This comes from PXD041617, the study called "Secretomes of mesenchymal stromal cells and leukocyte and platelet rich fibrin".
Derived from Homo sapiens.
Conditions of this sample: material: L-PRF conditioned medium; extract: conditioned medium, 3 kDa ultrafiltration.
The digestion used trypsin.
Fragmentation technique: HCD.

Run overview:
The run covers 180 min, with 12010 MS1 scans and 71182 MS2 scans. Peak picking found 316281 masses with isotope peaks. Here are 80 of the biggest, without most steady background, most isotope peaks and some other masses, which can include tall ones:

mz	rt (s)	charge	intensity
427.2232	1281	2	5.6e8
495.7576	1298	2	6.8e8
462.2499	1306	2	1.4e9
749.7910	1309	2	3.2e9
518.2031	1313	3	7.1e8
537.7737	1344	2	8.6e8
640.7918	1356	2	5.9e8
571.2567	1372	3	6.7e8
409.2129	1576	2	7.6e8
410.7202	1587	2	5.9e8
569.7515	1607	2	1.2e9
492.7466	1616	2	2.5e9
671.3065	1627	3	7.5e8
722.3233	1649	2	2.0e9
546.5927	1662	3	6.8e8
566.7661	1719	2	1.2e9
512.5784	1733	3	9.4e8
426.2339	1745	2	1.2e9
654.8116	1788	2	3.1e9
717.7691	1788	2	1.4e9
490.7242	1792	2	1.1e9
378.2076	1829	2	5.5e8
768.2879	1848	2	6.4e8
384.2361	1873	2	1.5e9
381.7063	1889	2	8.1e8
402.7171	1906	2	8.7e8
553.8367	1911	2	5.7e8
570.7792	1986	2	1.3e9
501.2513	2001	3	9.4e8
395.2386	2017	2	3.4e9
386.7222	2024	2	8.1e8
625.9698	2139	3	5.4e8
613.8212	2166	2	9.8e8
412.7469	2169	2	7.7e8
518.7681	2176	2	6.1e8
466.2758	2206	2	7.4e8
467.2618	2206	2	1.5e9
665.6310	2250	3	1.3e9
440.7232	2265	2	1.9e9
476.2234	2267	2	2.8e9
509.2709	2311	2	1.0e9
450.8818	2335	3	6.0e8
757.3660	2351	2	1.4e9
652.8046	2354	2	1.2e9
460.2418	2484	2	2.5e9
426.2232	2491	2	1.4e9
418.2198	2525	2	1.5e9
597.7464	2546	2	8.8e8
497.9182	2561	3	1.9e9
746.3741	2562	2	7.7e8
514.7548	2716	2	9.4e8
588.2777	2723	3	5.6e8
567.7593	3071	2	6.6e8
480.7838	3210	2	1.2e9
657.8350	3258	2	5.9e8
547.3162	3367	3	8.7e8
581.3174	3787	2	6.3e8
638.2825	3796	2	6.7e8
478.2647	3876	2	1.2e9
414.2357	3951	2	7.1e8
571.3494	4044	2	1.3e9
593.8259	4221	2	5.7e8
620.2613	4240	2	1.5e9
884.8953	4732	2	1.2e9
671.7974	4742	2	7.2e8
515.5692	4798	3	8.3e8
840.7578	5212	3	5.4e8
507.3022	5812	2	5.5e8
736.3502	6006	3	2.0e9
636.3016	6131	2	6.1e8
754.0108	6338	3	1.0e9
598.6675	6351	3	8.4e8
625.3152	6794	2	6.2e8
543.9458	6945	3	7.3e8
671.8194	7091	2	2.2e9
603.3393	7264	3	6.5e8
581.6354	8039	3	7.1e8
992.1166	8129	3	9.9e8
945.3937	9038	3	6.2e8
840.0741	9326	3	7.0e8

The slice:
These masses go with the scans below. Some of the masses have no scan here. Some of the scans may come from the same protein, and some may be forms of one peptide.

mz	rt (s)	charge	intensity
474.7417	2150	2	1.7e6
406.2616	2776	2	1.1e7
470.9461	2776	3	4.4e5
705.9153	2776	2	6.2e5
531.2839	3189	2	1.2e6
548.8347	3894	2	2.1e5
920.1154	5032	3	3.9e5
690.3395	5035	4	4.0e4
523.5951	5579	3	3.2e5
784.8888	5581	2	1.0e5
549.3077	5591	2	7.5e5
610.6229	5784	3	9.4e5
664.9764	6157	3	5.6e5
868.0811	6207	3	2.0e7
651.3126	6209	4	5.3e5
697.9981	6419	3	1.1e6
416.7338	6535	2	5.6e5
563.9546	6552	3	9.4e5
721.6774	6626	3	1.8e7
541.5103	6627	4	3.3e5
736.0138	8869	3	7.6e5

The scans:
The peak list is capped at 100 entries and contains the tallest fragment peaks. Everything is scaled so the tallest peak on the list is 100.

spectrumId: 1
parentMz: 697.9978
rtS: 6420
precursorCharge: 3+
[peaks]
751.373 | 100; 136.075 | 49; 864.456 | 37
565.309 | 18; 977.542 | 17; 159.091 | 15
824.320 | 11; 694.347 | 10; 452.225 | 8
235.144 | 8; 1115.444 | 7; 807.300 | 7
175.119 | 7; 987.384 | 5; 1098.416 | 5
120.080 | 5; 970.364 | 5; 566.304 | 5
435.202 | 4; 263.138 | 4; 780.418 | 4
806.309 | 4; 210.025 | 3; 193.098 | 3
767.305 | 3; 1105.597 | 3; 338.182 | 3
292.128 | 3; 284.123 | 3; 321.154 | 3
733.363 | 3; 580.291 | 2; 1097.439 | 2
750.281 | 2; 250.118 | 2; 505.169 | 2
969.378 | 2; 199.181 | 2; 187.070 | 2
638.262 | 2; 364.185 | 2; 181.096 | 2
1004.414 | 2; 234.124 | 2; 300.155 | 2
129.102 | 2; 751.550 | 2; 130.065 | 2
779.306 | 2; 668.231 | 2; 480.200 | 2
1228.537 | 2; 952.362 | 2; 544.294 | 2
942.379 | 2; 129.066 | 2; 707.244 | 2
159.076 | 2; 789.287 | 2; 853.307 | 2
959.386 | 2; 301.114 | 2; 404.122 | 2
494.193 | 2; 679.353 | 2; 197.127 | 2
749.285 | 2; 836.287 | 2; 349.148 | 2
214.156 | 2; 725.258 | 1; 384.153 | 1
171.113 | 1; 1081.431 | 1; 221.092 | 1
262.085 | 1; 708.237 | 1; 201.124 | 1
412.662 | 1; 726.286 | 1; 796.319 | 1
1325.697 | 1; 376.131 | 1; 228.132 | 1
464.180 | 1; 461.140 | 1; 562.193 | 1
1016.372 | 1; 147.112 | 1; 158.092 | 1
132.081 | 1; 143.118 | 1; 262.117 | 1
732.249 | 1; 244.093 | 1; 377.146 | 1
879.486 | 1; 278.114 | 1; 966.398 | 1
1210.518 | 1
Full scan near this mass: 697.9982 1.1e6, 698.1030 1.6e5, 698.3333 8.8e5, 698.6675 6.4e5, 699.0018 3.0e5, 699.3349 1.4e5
Match: VYTC[+57.0215]NEGYQLLGEINYR
P(correct): 99%
Protein: Complement factor H (CFH, P08603)
Peak annotations: y1 (175.119); y2 (338.182); y3 (452.225); y4 (565.309); y5 (694.347); y6 (751.373); y7 (864.456); y8 (977.542); y9 (1105.597); y11 (1325.697); b2 (263.138); b3 (364.185); b5 (638.262); b6 (767.305); b7 (824.320); b8 (987.384); b9 (1115.444); b10 (1228.537); y1-NH3 (158.092); y2-NH3 (321.154); y3-NH3 (435.202); y6-H2O (733.363); y9-H2O++ (544.294); b6-H2O (749.285); b6-NH3 (750.281); b7-H2O (806.309); b7-NH3 (807.300); b8-H2O (969.378); b8-NH3 (970.364); b9-H2O (1097.439); b9-NH3 (1098.416); b10-H2O (1210.518); a2 (235.144); a8 (959.386); internal LG-CO (143.118); internal EG-CO (159.076); internal LG (171.113); internal EG (187.070); internal GY-CO (193.098); internal GY (221.092); internal IN (228.132); internal NE (244.093); internal NY-CO (250.118); internal TC[+57.0215] (262.085); internal NY (278.114); internal YQ (292.128); internal LGE (300.155); internal NEG (301.114); internal GYQ (349.148); internal TC[+57.0215]N (376.131); internal C[+57.0215]NE (404.122); internal NEGY (464.180); internal TC[+57.0215]NE (505.169); Imm-Y (136.075)

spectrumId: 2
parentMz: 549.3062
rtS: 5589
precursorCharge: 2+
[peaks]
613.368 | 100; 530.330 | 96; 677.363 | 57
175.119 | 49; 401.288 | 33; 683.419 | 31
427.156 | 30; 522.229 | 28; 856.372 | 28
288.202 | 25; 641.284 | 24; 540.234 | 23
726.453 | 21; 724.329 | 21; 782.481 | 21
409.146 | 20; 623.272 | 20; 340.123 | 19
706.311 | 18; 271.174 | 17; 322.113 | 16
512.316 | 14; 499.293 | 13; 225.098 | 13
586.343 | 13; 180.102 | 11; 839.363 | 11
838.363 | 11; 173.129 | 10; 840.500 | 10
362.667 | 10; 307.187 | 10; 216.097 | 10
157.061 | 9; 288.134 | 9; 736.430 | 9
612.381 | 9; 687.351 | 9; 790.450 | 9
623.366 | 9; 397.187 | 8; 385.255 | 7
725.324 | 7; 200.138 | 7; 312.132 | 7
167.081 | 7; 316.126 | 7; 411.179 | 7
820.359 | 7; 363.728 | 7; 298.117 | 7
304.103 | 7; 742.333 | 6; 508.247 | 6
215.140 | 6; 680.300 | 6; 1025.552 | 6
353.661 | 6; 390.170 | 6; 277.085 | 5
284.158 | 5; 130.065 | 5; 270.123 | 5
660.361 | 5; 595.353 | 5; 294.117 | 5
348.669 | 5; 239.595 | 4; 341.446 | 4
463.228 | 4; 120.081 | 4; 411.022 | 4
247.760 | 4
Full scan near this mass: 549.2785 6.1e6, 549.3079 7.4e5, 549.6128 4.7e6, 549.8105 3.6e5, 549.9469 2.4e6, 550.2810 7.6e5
Match: EWVALNPLR
P(correct): 90%
Protein: Complement factor H (CFH, P08603)
Peak annotations: y1 (175.119); y2 (288.202); y3 (385.255); y4 (499.293); y5 (612.381); y6 (683.419); y7 (782.481); b2 (316.126); y2-NH3 (271.174); y5-NH3 (595.353); b2-H2O (298.117); b3-H2O (397.187); a2 (288.134)

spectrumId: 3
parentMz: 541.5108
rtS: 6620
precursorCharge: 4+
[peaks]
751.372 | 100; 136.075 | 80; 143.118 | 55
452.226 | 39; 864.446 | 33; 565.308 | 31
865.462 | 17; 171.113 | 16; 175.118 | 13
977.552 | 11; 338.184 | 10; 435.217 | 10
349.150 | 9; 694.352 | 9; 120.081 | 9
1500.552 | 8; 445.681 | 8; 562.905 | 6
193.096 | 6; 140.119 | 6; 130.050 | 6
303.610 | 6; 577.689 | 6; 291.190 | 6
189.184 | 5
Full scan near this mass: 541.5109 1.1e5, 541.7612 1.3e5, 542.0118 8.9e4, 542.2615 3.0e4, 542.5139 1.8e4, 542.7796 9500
Compared with scan 1, the neutral mass is about 71.04 Da heavier. The peaks in common include that scan's y1, y2, y3, y4, y5, y6, y7 and y8. Moved by the same mass: that scan's b3 to 435.217 (b4 here).
Match: AVYTC[+57.0215]NEGYQLLGEINYR
P(correct): 99%
Protein: Complement factor H (CFH, P08603)
Peak annotations: y1 (175.118); y2 (338.184); y3 (452.226); y4 (565.308); y5 (694.352); y6 (751.372); y7 (864.446); y8 (977.552); b2 (171.113); b4 (435.217); a2 (143.118); internal GYQ (349.150); Imm-Y (136.075)

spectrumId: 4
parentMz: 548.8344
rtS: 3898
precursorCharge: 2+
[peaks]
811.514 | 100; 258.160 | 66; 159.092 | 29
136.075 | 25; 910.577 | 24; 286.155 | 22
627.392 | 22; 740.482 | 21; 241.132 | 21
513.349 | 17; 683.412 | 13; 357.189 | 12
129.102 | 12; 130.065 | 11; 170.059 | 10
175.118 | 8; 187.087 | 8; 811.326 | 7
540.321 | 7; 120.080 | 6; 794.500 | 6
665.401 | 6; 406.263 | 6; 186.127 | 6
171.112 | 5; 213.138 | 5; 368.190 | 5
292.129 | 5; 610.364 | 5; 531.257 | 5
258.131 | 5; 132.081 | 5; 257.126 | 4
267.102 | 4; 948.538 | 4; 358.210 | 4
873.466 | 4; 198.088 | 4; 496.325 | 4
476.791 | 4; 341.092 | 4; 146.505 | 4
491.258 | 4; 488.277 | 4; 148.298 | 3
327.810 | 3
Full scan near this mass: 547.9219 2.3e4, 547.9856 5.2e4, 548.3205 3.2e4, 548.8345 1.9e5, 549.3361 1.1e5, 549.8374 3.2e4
Match: WVALNPLRK
P(correct): 99%
Protein: Complement factor H (CFH, P08603)
Peak annotations: y4 (513.349); y5 (627.392); y6 (740.482); y7 (811.514); y7++ (406.263); y8 (910.577); b2 (286.155); b3 (357.189); y1-H2O (129.102); y4-NH3 (496.325); y5-NH3 (610.364); y7-NH3 (794.500); a2 (258.160); p-NH3++ (540.321); internal VA (171.112); Imm-W (159.092)

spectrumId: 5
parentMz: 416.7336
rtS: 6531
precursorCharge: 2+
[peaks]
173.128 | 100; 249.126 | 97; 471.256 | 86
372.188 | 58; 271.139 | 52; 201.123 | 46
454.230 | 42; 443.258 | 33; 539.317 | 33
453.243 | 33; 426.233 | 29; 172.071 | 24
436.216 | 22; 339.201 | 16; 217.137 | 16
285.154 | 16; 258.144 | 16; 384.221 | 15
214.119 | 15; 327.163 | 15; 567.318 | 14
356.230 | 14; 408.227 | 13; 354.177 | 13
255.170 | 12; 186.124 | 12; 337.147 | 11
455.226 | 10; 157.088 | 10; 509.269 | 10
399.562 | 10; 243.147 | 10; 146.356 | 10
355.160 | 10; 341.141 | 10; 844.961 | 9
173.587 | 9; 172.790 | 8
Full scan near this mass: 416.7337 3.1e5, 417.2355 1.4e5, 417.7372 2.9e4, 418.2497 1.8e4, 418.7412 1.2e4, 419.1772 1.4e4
Match: SLGNVIMV
P(correct): 98%
Protein: Complement factor H (CFH, P08603)
Peak annotations: y2 (249.126); b2 (201.123); b3 (258.144); b4 (372.188); b5 (471.256); b4-H2O (354.177); b4-NH3 (355.160); b5-H2O (453.243); b5-NH3 (454.230); b6-NH3 (567.318); a2 (173.128); a5 (443.258); internal GN (172.071); internal NV-CO (186.124); internal NV (214.119); internal GNV (271.139); internal LGN (285.154); internal LGNV (384.221)

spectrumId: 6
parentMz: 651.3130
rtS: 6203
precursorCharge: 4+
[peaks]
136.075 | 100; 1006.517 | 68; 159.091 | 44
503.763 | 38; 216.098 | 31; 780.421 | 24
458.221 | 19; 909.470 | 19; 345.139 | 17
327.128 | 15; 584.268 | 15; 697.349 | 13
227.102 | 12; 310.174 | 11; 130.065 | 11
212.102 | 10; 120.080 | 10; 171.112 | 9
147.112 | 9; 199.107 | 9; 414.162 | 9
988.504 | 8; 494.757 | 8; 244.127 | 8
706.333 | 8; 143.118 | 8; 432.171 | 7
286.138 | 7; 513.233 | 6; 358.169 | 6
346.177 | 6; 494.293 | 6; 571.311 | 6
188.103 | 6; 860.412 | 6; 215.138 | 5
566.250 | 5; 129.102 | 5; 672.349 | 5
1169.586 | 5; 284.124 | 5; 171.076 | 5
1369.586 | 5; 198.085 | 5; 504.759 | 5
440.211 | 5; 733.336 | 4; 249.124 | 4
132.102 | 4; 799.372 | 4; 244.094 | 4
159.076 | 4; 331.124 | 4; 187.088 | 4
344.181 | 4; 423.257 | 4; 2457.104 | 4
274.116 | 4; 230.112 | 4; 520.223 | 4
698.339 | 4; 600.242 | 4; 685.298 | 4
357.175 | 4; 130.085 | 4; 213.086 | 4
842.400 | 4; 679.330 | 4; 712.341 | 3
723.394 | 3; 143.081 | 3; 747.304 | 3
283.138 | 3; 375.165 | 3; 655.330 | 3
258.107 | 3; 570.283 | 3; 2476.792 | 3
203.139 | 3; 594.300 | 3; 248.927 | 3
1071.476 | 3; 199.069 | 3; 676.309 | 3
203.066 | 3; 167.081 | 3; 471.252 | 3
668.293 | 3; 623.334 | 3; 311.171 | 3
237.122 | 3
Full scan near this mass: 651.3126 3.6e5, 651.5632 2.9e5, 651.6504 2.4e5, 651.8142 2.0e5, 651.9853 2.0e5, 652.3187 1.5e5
Match: NTEILTGSWSDQTYPEGTQAIYK
P(correct): 99%
Protein: Complement factor H (CFH, P08603)
Peak annotations: y1 (147.112); y2 (310.174); y3 (423.257); y4 (494.293); y6 (723.394); y7 (780.421); y8 (909.470); y9 (1006.517); y9++ (503.763); y10 (1169.586); b2 (216.098); b3 (345.139); b4 (458.221); b5 (571.311); b6 (672.349); y1-H2O (129.102); y1-NH3 (130.085); y9-H2O (988.504); y9-H2O++ (494.757); b2-H2O (198.085); b2-NH3 (199.069); b3-H2O (327.128); b4-H2O (440.211); b6-NH3 (655.330); b7-NH3 (712.341); b8-NH3 (799.372); a2 (188.103); internal TG (159.076); internal PE-CO (199.107); internal SD (203.066); internal QT-H2O (212.102); internal LT (215.138); internal PE (227.102); internal QT (230.112); internal DQ (244.094); internal SW (274.116); internal PEG (284.124); internal SDQ (331.124); internal TEI (344.181); internal GTQA (358.169); internal SDQT (432.171); internal PEGTQA (584.268); Imm-Y (136.075); Imm-W (159.091)

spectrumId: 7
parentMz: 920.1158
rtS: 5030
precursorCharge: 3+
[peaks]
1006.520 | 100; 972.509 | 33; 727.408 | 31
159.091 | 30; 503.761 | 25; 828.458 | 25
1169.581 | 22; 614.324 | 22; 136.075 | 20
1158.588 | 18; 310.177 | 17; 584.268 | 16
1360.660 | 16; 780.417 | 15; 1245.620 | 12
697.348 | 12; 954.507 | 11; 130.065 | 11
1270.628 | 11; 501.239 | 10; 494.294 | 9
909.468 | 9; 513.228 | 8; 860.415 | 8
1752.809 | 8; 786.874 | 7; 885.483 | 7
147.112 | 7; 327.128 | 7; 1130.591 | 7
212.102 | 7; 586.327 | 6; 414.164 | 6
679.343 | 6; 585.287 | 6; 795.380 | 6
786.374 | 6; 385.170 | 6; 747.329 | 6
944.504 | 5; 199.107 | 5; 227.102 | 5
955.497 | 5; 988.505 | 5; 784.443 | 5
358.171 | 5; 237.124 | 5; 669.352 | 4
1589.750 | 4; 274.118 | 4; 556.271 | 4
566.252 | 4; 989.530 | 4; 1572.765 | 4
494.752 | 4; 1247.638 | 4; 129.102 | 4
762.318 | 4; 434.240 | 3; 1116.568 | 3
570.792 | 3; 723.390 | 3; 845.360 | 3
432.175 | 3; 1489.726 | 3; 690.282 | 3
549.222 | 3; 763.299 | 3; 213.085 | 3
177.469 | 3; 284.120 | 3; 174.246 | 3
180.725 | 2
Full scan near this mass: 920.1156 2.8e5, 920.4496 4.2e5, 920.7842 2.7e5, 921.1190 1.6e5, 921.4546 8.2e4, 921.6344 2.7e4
Relative to scan 6, the neutral mass is about 156.10 Da heavier. Shared peaks include scan 6's y2, y4, y6, y7, y8, y9, y9++ and y10. Moved by the same mass: that scan's b3 to 501.239 (b4 here), b4 to 614.324 (b5 here), b5 to 727.408 (b6 here), b6 to 828.458 (b7 here).
Match: RNTEILTGSWSDQTYPEGTQAIYK
P(correct): 99%
Protein: Complement factor H (CFH, P08603)
Peak annotations: y1 (147.112); y2 (310.177); y4 (494.294); y6 (723.390); y7 (780.417); y8 (909.468); y9 (1006.520); y9++ (503.761); y10 (1169.581); y10++ (585.287); y11 (1270.628); b4 (501.239); b5 (614.324); b6 (727.408); b7 (828.458); b8 (885.483); b9 (972.509); b10 (1158.588); b11 (1245.620); b12 (1360.660); b14 (1589.750); b14++ (795.380); b15 (1752.809); y1-H2O (129.102); y9-H2O (988.505); y9-H2O++ (494.752); b8-H2O++ (434.240); b9-H2O (954.507); b9-NH3 (955.497); b10-H2O++ (570.792); b14-H2O++ (786.374); b14-NH3++ (786.874); a5 (586.327); a10 (1130.591); internal PE-CO (199.107); internal PE (227.102); internal SW (274.118); internal GTQA (358.171); internal PEGT (385.170); internal SDQT (432.175); internal PEGTQ (513.228); internal PEGTQA (584.268); Imm-Y (136.075); Imm-W (159.091)

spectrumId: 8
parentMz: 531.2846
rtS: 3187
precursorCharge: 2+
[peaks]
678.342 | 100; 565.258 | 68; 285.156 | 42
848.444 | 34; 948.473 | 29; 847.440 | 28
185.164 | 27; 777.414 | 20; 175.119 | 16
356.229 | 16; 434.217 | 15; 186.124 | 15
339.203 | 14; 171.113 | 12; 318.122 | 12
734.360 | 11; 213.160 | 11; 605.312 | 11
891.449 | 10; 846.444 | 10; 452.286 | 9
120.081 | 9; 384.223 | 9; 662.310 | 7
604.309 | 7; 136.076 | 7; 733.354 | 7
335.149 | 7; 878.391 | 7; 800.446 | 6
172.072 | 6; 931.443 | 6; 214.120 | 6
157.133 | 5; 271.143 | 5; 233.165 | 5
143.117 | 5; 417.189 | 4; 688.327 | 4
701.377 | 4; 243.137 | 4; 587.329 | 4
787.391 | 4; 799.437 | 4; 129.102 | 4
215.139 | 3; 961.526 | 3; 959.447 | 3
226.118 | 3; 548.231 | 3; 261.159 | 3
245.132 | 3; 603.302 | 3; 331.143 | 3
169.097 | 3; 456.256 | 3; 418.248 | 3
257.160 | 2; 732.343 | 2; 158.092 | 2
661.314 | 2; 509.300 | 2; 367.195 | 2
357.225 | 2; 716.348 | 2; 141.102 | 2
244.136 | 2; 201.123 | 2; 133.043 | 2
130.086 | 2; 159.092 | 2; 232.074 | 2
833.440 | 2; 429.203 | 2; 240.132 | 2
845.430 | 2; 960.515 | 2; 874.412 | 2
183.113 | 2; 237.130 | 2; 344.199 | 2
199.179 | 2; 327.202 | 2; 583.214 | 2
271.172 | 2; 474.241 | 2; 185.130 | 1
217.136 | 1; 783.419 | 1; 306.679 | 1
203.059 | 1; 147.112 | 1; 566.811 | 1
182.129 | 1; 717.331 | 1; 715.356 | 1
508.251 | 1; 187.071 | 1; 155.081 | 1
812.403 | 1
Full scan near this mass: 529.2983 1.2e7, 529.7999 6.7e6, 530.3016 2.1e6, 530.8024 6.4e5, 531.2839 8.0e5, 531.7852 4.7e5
Match: LGNVIMVC[+57.0215]R
P(correct): 99%
Protein: Complement factor H (CFH, P08603)
Peak annotations: y1 (175.119); y2 (335.149); y3 (434.217); y4 (565.258); y5 (678.342); y6 (777.414); y7 (891.449); y8 (948.473); b2 (171.113); b3 (285.156); b4 (384.223); y1-NH3 (158.092); y2-NH3 (318.122); y3-NH3 (417.189); y4-NH3 (548.231); y5-NH3 (661.314); y8-NH3 (931.443); b4-NH3 (367.195); a2 (143.117); a3 (257.160); a4 (356.229); internal GN (172.072); internal VI-CO (185.164); internal NV-CO (186.124); internal VI (213.160); internal NV (214.120); internal IM-CO (217.136); internal IM (245.132); internal NVI (327.202); internal VIM (344.199); Imm-C(cam) (133.043)

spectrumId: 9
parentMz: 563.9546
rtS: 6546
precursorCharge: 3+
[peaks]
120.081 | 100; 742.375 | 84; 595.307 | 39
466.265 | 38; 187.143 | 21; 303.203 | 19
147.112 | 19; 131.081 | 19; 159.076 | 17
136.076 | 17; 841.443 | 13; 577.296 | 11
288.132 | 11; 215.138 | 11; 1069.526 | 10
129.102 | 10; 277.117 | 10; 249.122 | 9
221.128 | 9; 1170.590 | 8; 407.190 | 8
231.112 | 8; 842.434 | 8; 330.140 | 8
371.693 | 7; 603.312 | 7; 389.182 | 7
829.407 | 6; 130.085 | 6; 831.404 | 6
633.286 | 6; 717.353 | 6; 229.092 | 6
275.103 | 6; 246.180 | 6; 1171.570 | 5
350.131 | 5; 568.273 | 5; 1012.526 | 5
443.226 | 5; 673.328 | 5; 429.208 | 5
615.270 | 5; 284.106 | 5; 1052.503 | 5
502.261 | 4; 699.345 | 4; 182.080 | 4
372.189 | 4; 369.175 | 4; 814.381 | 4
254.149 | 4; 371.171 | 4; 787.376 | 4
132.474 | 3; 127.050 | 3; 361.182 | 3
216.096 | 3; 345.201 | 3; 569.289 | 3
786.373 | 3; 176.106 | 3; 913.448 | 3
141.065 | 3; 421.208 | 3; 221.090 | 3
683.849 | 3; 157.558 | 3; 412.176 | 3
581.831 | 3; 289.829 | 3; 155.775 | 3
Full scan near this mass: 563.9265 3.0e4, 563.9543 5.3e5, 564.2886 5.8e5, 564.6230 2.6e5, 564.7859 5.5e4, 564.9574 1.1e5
Match: GTFTLTGGNVFEYGVK
P(correct): 99%
Protein: Complement factor H (CFH, P08603)
Peak annotations: y1 (147.112); y2 (246.180); y3 (303.203); y4 (466.265); y5 (595.307); y6 (742.375); y6++ (371.693); y7 (841.443); y10 (1069.526); y11 (1170.590); b2 (159.076); b4 (407.190); y1-H2O (129.102); y1-NH3 (130.085); y5-H2O (577.296); y10-NH3 (1052.503); y13-H2O++ (683.849); b2-H2O (141.065); b3-H2O (288.132); b4-H2O (389.182); b5-H2O (502.261); b6-H2O (603.312); b8-H2O (717.353); b9-H2O (831.404); a2 (131.081); internal TL-CO (187.143); internal TL (215.138); internal TGG (216.096); internal YG (221.090); internal TF-CO (221.128); internal GGN (229.092); internal TF-H2O (231.112); internal TF (249.122); internal FE (277.117); internal TGGN (330.140); internal EYG (350.131); Imm-F (120.081); Imm-Y (136.076)

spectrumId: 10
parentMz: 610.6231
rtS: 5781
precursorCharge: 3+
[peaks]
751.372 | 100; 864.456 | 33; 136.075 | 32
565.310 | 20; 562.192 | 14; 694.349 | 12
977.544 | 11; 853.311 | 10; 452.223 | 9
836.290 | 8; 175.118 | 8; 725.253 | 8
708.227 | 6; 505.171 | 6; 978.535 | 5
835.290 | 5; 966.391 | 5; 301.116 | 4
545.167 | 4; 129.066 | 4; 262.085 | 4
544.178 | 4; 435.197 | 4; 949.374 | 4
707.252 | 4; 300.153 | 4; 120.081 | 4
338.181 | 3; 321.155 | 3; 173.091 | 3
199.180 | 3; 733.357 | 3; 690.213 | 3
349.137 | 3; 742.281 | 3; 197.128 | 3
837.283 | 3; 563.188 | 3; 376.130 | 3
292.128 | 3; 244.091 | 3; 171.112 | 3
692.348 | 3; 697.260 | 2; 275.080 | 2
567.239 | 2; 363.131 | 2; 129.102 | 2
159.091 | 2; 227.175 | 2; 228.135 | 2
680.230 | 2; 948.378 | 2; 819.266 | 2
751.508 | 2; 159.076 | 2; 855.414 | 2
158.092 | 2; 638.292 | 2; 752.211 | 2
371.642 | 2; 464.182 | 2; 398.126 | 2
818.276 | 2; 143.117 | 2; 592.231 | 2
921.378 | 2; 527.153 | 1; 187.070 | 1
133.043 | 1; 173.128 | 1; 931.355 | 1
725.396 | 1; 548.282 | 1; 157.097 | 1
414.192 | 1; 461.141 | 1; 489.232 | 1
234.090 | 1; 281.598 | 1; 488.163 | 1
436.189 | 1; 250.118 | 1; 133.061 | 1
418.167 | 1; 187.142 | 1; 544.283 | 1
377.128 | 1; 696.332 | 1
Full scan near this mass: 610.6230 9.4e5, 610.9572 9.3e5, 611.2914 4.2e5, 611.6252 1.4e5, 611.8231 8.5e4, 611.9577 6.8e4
Against scan 1, the neutral mass is about 262.12 Da lighter. Shared peaks include scan 1's y1, y2, y3, y4, y5, y6, y7 and y8. Shifted by that mass: that scan's b5 to 376.130 (b3 here), b6 to 505.171 (b4 here), b7 to 562.192 (b5 here), b8 to 725.253 (b6 here), b9 to 853.311 (b7 here).
Match: TC[+57.0215]NEGYQLLGEINYR
P(correct): 99%
Protein: Complement factor H (CFH, P08603)
Peak annotations: y1 (175.118); y2 (338.181); y3 (452.223); y4 (565.310); y5 (694.349); y6 (751.372); y7 (864.456); y8 (977.544); b2 (262.085); b3 (376.130); b4 (505.171); b5 (562.192); b6 (725.253); b7 (853.311); b8 (966.391); y1-NH3 (158.092); y2-NH3 (321.155); y3-NH3 (435.197); y4-NH3 (548.282); y6-H2O (733.357); b5-H2O (544.178); b5-NH3 (545.167); b6-H2O (707.252); b6-NH3 (708.227); b7-H2O (835.290); b7-NH3 (836.290); b8-H2O (948.378); b8-NH3 (949.374); a2 (234.090); a6 (697.260); internal LG-CO (143.117); internal EG-CO (159.076); internal LG (171.112); internal EG (187.070); internal LL-CO (199.180); internal LL (227.175); internal IN (228.135); internal NE (244.091); internal C[+57.0215]N (275.080); internal YQ (292.128); internal LGE (300.153); internal C[+57.0215]NEG (461.141); Imm-C(cam) (133.043); Imm-Y (136.075)

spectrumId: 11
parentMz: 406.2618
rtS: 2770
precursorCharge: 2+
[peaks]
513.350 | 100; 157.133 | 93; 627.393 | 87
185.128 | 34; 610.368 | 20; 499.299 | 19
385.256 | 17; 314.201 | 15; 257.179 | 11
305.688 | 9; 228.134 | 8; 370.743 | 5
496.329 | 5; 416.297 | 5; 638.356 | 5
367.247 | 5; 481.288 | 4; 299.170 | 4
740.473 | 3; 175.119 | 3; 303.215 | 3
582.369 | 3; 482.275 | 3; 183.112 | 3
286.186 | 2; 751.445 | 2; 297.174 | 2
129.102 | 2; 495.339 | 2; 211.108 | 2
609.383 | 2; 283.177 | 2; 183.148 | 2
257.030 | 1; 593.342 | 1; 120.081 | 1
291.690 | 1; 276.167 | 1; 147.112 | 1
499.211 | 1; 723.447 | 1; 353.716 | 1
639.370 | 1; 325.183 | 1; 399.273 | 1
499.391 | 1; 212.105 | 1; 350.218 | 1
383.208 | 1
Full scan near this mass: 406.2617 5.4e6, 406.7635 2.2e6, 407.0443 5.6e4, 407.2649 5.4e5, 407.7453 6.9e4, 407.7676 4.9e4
Against scan 4, this peptide measures about 285.15 Da lighter. Shared peaks include that scan's y4, y5 and y6.
Match: ALNPLRK
P(correct): 99%
Protein: Complement factor H (CFH, P08603)
Peak annotations: y1 (147.112); y2 (303.215); y3 (416.297); y4 (513.350); y4++ (257.179); y5 (627.393); y5++ (314.201); y6 (740.473); y6++ (370.743); b2 (185.128); b3 (299.170); y1-H2O (129.102); y2-NH3 (286.186); y3-NH3 (399.273); y4-H2O (495.339); y4-NH3 (496.329); y5-NH3 (610.368); y5-NH3++ (305.688); y6-NH3 (723.447); a2 (157.133); internal LN (228.134); internal PLR (367.247); internal NPLR (481.288)

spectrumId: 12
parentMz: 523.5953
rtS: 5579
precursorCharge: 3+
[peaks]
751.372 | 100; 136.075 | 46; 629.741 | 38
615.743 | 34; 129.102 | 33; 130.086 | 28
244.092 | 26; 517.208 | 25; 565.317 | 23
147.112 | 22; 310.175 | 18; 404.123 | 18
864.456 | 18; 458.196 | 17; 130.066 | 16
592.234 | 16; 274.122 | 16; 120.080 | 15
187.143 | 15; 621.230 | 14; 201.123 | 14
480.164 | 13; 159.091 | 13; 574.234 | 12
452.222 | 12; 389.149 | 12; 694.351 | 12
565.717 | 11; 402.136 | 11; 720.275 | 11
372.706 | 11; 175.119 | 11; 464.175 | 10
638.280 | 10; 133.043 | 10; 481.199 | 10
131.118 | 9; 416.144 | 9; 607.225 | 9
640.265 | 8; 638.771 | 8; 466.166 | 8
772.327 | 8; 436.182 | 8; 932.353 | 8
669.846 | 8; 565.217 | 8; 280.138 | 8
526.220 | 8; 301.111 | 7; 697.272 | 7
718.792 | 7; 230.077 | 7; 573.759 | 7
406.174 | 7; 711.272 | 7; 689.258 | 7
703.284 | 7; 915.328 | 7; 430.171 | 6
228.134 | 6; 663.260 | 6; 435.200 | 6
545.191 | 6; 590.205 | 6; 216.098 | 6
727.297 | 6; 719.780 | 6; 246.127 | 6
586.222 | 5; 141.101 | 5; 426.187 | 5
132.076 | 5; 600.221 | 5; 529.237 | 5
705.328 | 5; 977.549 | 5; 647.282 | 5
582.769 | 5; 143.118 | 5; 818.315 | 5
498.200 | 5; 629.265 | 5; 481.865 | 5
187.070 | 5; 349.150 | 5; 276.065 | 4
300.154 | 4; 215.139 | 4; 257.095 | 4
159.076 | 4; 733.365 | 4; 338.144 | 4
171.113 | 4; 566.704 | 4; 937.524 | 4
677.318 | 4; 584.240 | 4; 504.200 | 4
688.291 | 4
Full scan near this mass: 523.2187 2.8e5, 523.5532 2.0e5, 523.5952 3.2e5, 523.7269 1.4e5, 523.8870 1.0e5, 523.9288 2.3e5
Compared with scan 10, the neutral mass is about 261.08 Da lighter. The peaks in common include scan 10's y1, y3, y4, y5, y6, y7 and y8. Shifted by that mass: that scan's b4 to 244.092 (b2 here), b5 to 301.111 (b3 here), b6 to 464.175 (b4 here), b7 to 592.234 (b5 here).
Match: NEGYQLLGEINYR
P(correct): 99%
Protein: Complement factor H (CFH, P08603)
Peak annotations: y1 (175.119); y3 (452.222); y4 (565.317); y5 (694.351); y6 (751.372); y7 (864.456); y8 (977.549); b2 (244.092); b3 (301.111); b4 (464.175); b5 (592.234); b6 (705.328); y3-NH3 (435.200); y5-NH3 (677.318); y6-H2O (733.365); b5-H2O (574.234); b6-NH3 (688.291); a2 (216.098); a4 (436.182); internal LGE (300.154); internal GYQ (349.150); Imm-Y (136.075)

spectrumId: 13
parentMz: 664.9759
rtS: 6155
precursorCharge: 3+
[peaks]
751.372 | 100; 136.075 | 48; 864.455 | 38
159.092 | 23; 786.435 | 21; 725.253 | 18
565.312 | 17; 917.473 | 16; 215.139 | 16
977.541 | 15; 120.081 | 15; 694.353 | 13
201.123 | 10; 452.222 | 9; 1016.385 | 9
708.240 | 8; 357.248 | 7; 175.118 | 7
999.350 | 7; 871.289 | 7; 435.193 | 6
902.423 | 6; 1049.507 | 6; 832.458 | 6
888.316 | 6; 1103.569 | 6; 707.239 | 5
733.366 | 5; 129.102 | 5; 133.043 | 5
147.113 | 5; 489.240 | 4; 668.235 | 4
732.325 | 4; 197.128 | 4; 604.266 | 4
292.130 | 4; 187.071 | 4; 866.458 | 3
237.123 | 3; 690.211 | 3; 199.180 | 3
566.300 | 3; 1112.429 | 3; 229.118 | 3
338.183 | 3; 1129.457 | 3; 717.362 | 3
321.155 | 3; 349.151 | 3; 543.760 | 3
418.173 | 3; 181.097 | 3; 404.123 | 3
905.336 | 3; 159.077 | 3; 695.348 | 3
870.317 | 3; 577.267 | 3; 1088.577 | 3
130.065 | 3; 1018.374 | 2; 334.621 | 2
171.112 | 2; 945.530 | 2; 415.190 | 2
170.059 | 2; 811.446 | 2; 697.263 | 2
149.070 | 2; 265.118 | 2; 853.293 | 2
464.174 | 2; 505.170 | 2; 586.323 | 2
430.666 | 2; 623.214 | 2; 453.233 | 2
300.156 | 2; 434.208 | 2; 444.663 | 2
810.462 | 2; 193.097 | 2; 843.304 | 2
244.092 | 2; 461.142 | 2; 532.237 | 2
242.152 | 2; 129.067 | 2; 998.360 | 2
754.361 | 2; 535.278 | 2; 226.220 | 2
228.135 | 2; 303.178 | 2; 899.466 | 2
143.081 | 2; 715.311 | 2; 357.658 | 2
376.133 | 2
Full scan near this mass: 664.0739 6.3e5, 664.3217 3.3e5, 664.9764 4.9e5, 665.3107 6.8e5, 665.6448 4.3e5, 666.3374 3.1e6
Compared with scan 1, this peptide measures about 99.07 Da lighter. Recurring here: scan 1's y1, y2, y3, y4, y5, y6, y7 and y8. Moved by the same mass: scan 1's b3 to 265.118 (b2 here), b6 to 668.235 (b5 here), b7 to 725.253 (b6 here), b8 to 888.316 (b7 here), b9 to 1016.385 (b8 here).
Match: YTC[+57.0215]NEGYQLLGEINYR
P(correct): 99%
Protein: Complement factor H (CFH, P08603)
Peak annotations: y1 (175.118); y2 (338.183); y3 (452.222); y4 (565.312); y5 (694.353); y6 (751.372); y7 (864.455); y8 (977.541); b2 (265.118); b5 (668.235); b6 (725.253); b7 (888.316); b8 (1016.385); b9 (1129.457); y2-NH3 (321.155); y3-NH3 (435.193); y6-H2O (733.366); y9-NH3 (1088.577); b6-H2O (707.239); b6-NH3 (708.240); b7-H2O (870.317); b7-NH3 (871.289); b8-H2O (998.360); b8-NH3 (999.350); b9-NH3 (1112.429); a2 (237.123); a6 (697.263); internal EG-CO (159.077); internal LG (171.112); internal EG (187.071); internal IN (228.135); internal NE (244.092); internal YQ (292.130); internal LGE (300.156); internal GYQ (349.151); internal C[+57.0215]NE (404.123); internal C[+57.0215]NEG (461.142); internal NEGY (464.174); internal TC[+57.0215]NE (505.170); Imm-C(cam) (133.043); Imm-Y (136.075)

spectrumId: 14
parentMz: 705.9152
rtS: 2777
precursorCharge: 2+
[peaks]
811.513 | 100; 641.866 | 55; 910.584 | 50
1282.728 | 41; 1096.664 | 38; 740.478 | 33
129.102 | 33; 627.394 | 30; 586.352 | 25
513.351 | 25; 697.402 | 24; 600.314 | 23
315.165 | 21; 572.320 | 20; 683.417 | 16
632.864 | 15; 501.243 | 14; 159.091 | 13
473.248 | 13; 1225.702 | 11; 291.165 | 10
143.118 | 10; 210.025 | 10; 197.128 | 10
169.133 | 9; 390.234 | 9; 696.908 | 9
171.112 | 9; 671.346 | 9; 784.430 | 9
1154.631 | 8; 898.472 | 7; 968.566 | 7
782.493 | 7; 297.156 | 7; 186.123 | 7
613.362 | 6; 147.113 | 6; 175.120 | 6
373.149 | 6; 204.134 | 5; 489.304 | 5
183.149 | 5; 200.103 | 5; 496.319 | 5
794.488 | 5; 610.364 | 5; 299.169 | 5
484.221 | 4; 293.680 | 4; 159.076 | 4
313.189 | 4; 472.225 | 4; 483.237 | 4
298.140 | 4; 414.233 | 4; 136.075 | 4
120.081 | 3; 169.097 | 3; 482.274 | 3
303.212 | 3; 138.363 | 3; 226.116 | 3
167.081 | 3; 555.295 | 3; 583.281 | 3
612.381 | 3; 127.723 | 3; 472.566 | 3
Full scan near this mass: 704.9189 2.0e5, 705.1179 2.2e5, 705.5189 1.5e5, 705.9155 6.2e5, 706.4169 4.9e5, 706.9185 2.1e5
Relative to scan 4, the neutral mass is about 314.16 Da heavier. Recurring here: that scan's y4, y5, y6, y7 and y8. Shifted by that mass: that scan's b2 to 600.314 (b5 here), b3 to 671.346 (b6 here).
Match: KGEWVALNPLRK
P(correct): 99%
Protein: Complement factor H (CFH, P08603)
Peak annotations: y1 (147.113); y2 (303.212); y4 (513.351); y5 (627.394); y6 (740.478); y7 (811.513); y8 (910.584); y9 (1096.664); y10 (1225.702); y10++ (613.362); y11 (1282.728); y11++ (641.866); b2 (186.123); b3 (315.165); b4 (501.243); b5 (600.314); b6 (671.346); b7 (784.430); b8 (898.472); b11++ (632.864); y1-H2O (129.102); y4-NH3 (496.319); y5-NH3 (610.364); y7-NH3 (794.488); b2-NH3 (169.097); b3-H2O (297.156); b3-NH3 (298.140); b4-H2O (483.237); b4-NH3 (484.221); b5-NH3 (583.281); a4 (473.248); a5 (572.320); p-H2O++ (696.908); p-NH3++ (697.402); internal VA-CO (143.118); internal VA (171.112); internal ALN (299.169); internal GEW (373.149); Imm-W (159.091)

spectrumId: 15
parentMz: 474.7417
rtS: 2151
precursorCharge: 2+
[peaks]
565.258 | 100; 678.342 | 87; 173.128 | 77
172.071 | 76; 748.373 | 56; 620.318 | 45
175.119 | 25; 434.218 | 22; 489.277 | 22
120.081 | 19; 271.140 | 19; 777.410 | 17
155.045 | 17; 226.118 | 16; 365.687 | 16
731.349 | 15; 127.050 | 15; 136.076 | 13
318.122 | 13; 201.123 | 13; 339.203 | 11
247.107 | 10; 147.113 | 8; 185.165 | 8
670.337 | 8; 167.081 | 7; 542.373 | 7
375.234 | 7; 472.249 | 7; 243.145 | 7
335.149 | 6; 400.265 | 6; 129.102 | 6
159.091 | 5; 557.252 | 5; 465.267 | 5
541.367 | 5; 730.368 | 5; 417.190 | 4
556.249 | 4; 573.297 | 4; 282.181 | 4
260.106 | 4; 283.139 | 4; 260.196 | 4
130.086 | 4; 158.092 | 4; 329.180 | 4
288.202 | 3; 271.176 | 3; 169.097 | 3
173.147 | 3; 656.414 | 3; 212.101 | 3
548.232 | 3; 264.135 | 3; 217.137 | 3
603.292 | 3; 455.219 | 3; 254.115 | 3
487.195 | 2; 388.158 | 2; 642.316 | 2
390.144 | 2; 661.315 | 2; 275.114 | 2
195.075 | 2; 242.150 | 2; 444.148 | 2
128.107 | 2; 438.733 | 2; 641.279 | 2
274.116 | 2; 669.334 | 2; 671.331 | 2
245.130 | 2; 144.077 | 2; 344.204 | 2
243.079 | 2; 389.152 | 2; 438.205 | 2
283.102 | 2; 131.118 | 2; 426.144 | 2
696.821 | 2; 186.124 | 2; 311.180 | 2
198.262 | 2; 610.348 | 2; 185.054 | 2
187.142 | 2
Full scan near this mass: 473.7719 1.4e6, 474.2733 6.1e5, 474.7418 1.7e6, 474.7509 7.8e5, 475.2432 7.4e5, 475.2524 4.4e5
Against scan 8, this peptide measures about 113.09 Da lighter. Shared peaks include scan 8's y1, y2, y3, y4, y5 and y6. Shifted by that mass: scan 8's b3 to 172.071 (b2 here), b4 to 271.140 (b3 here).
Match: GNVIMVC[+57.0215]R
P(correct): 99%
Protein: Complement factor H (CFH, P08603)
Peak annotations: y1 (175.119); y2 (335.149); y3 (434.218); y4 (565.258); y5 (678.342); y6 (777.410); b2 (172.071); b3 (271.140); y1-NH3 (158.092); y2-NH3 (318.122); y3-NH3 (417.190); y4-NH3 (548.232); y5-NH3 (661.315); b2-NH3 (155.045); b3-NH3 (254.115); a2 (144.077); a3 (243.145); internal IM-CO (217.137); internal IM (245.130); internal VC[+57.0215] (260.106)

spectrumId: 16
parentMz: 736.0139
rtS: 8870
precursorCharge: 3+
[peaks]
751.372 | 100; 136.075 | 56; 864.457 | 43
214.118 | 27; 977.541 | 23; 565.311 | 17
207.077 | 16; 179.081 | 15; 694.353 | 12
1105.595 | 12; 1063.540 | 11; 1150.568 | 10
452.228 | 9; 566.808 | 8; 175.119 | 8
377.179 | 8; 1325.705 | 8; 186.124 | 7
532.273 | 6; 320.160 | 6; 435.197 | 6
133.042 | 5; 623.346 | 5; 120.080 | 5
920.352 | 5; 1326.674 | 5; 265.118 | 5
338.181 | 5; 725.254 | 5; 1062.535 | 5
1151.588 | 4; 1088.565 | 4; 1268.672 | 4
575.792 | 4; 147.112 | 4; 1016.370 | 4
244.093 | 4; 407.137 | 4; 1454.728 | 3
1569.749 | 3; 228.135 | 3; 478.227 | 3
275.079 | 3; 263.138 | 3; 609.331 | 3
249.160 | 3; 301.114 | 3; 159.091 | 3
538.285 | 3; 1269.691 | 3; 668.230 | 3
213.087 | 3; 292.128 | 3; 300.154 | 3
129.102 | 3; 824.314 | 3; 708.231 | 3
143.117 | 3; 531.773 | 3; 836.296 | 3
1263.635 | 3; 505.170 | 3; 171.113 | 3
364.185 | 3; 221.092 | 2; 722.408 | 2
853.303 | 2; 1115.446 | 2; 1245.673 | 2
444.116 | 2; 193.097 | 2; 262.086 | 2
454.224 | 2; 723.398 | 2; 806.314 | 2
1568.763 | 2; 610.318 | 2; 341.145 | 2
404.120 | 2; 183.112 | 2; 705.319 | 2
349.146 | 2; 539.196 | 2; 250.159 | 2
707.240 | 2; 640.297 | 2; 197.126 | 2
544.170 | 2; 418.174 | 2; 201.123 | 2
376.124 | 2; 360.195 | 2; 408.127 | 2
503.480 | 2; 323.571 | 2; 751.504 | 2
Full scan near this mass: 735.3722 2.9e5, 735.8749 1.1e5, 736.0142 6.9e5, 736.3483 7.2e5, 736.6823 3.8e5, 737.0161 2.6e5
Relative to scan 3, this peptide measures about 43.01 Da heavier. Recurring here: that scan's y1, y2, y3, y4, y5, y6, y7 and y8. Shifted by that mass: that scan's b2 to 214.118, b4 to 478.227.
Match: [+43.0058]-AVYTC[+57.0215]NEGYQLLGEINYR
P(correct): 85%
Protein: Complement factor H (CFH, P08603)
Peak annotations: y1 (175.119); y2 (338.181); y3 (452.228); y4 (565.311); y5 (694.353); y6 (751.372); y7 (864.457); y8 (977.541); y9 (1105.595); y10 (1268.672); y11 (1325.705); y12 (1454.728); y13 (1568.763); b2 (214.118); b3 (377.179); b4 (478.227); y3-NH3 (435.197); y9-NH3 (1088.565); b8-H2O (920.352); a2 (186.124); internal LG-CO (143.117); internal LG (171.113); internal GY-CO (193.097); internal GY (221.092); internal IN (228.135); internal NE (244.093); internal TC[+57.0215] (262.086); internal VY (263.138); internal YT (265.118); internal C[+57.0215]N (275.079); internal YQ (292.128); internal LGE (300.154); internal NEG (301.114); internal VYT (364.185); internal C[+57.0215]NE (404.120); internal TC[+57.0215]NE (505.170); Imm-C(cam) (133.042); Imm-Y (136.075)

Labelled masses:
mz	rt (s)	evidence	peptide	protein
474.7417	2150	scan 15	GNVIMVC[+57.0215]R	CFH
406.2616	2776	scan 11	ALNPLRK	CFH
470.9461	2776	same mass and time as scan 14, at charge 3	KGEWVALNPLRK	CFH
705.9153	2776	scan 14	KGEWVALNPLRK	CFH
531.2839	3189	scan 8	LGNVIMVC[+57.0215]R	CFH
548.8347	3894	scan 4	WVALNPLRK	CFH
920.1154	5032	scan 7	RNTEILTGSWSDQTYPEGTQAIYK	CFH
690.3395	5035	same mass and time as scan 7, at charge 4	RNTEILTGSWSDQTYPEGTQAIYK	CFH
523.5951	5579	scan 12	NEGYQLLGEINYR	CFH
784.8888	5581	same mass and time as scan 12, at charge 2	NEGYQLLGEINYR	CFH
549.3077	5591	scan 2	EWVALNPLR	CFH
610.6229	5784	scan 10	TC[+57.0215]NEGYQLLGEINYR	CFH
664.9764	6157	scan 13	YTC[+57.0215]NEGYQLLGEINYR	CFH
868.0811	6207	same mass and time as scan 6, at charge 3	NTEILTGSWSDQTYPEGTQAIYK	CFH
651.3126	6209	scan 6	NTEILTGSWSDQTYPEGTQAIYK	CFH
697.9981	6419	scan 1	VYTC[+57.0215]NEGYQLLGEINYR	CFH
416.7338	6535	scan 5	SLGNVIMV	CFH
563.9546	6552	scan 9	GTFTLTGGNVFEYGVK	CFH
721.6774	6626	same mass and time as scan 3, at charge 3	AVYTC[+57.0215]NEGYQLLGEINYR	CFH
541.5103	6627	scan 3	AVYTC[+57.0215]NEGYQLLGEINYR	CFH
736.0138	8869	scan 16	[+43.0058]-AVYTC[+57.0215]NEGYQLLGEINYR	CFH

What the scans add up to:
- Scans 1, 2, 3, 4, 5, 6, 7, 8, 9, 10, 11, 12, 13, 14, 15 and 16: 15 peptides of Complement factor H (CFH, P08603). These scans cover residues 28-51, 58-79 and 94-127 of its 1231 residues.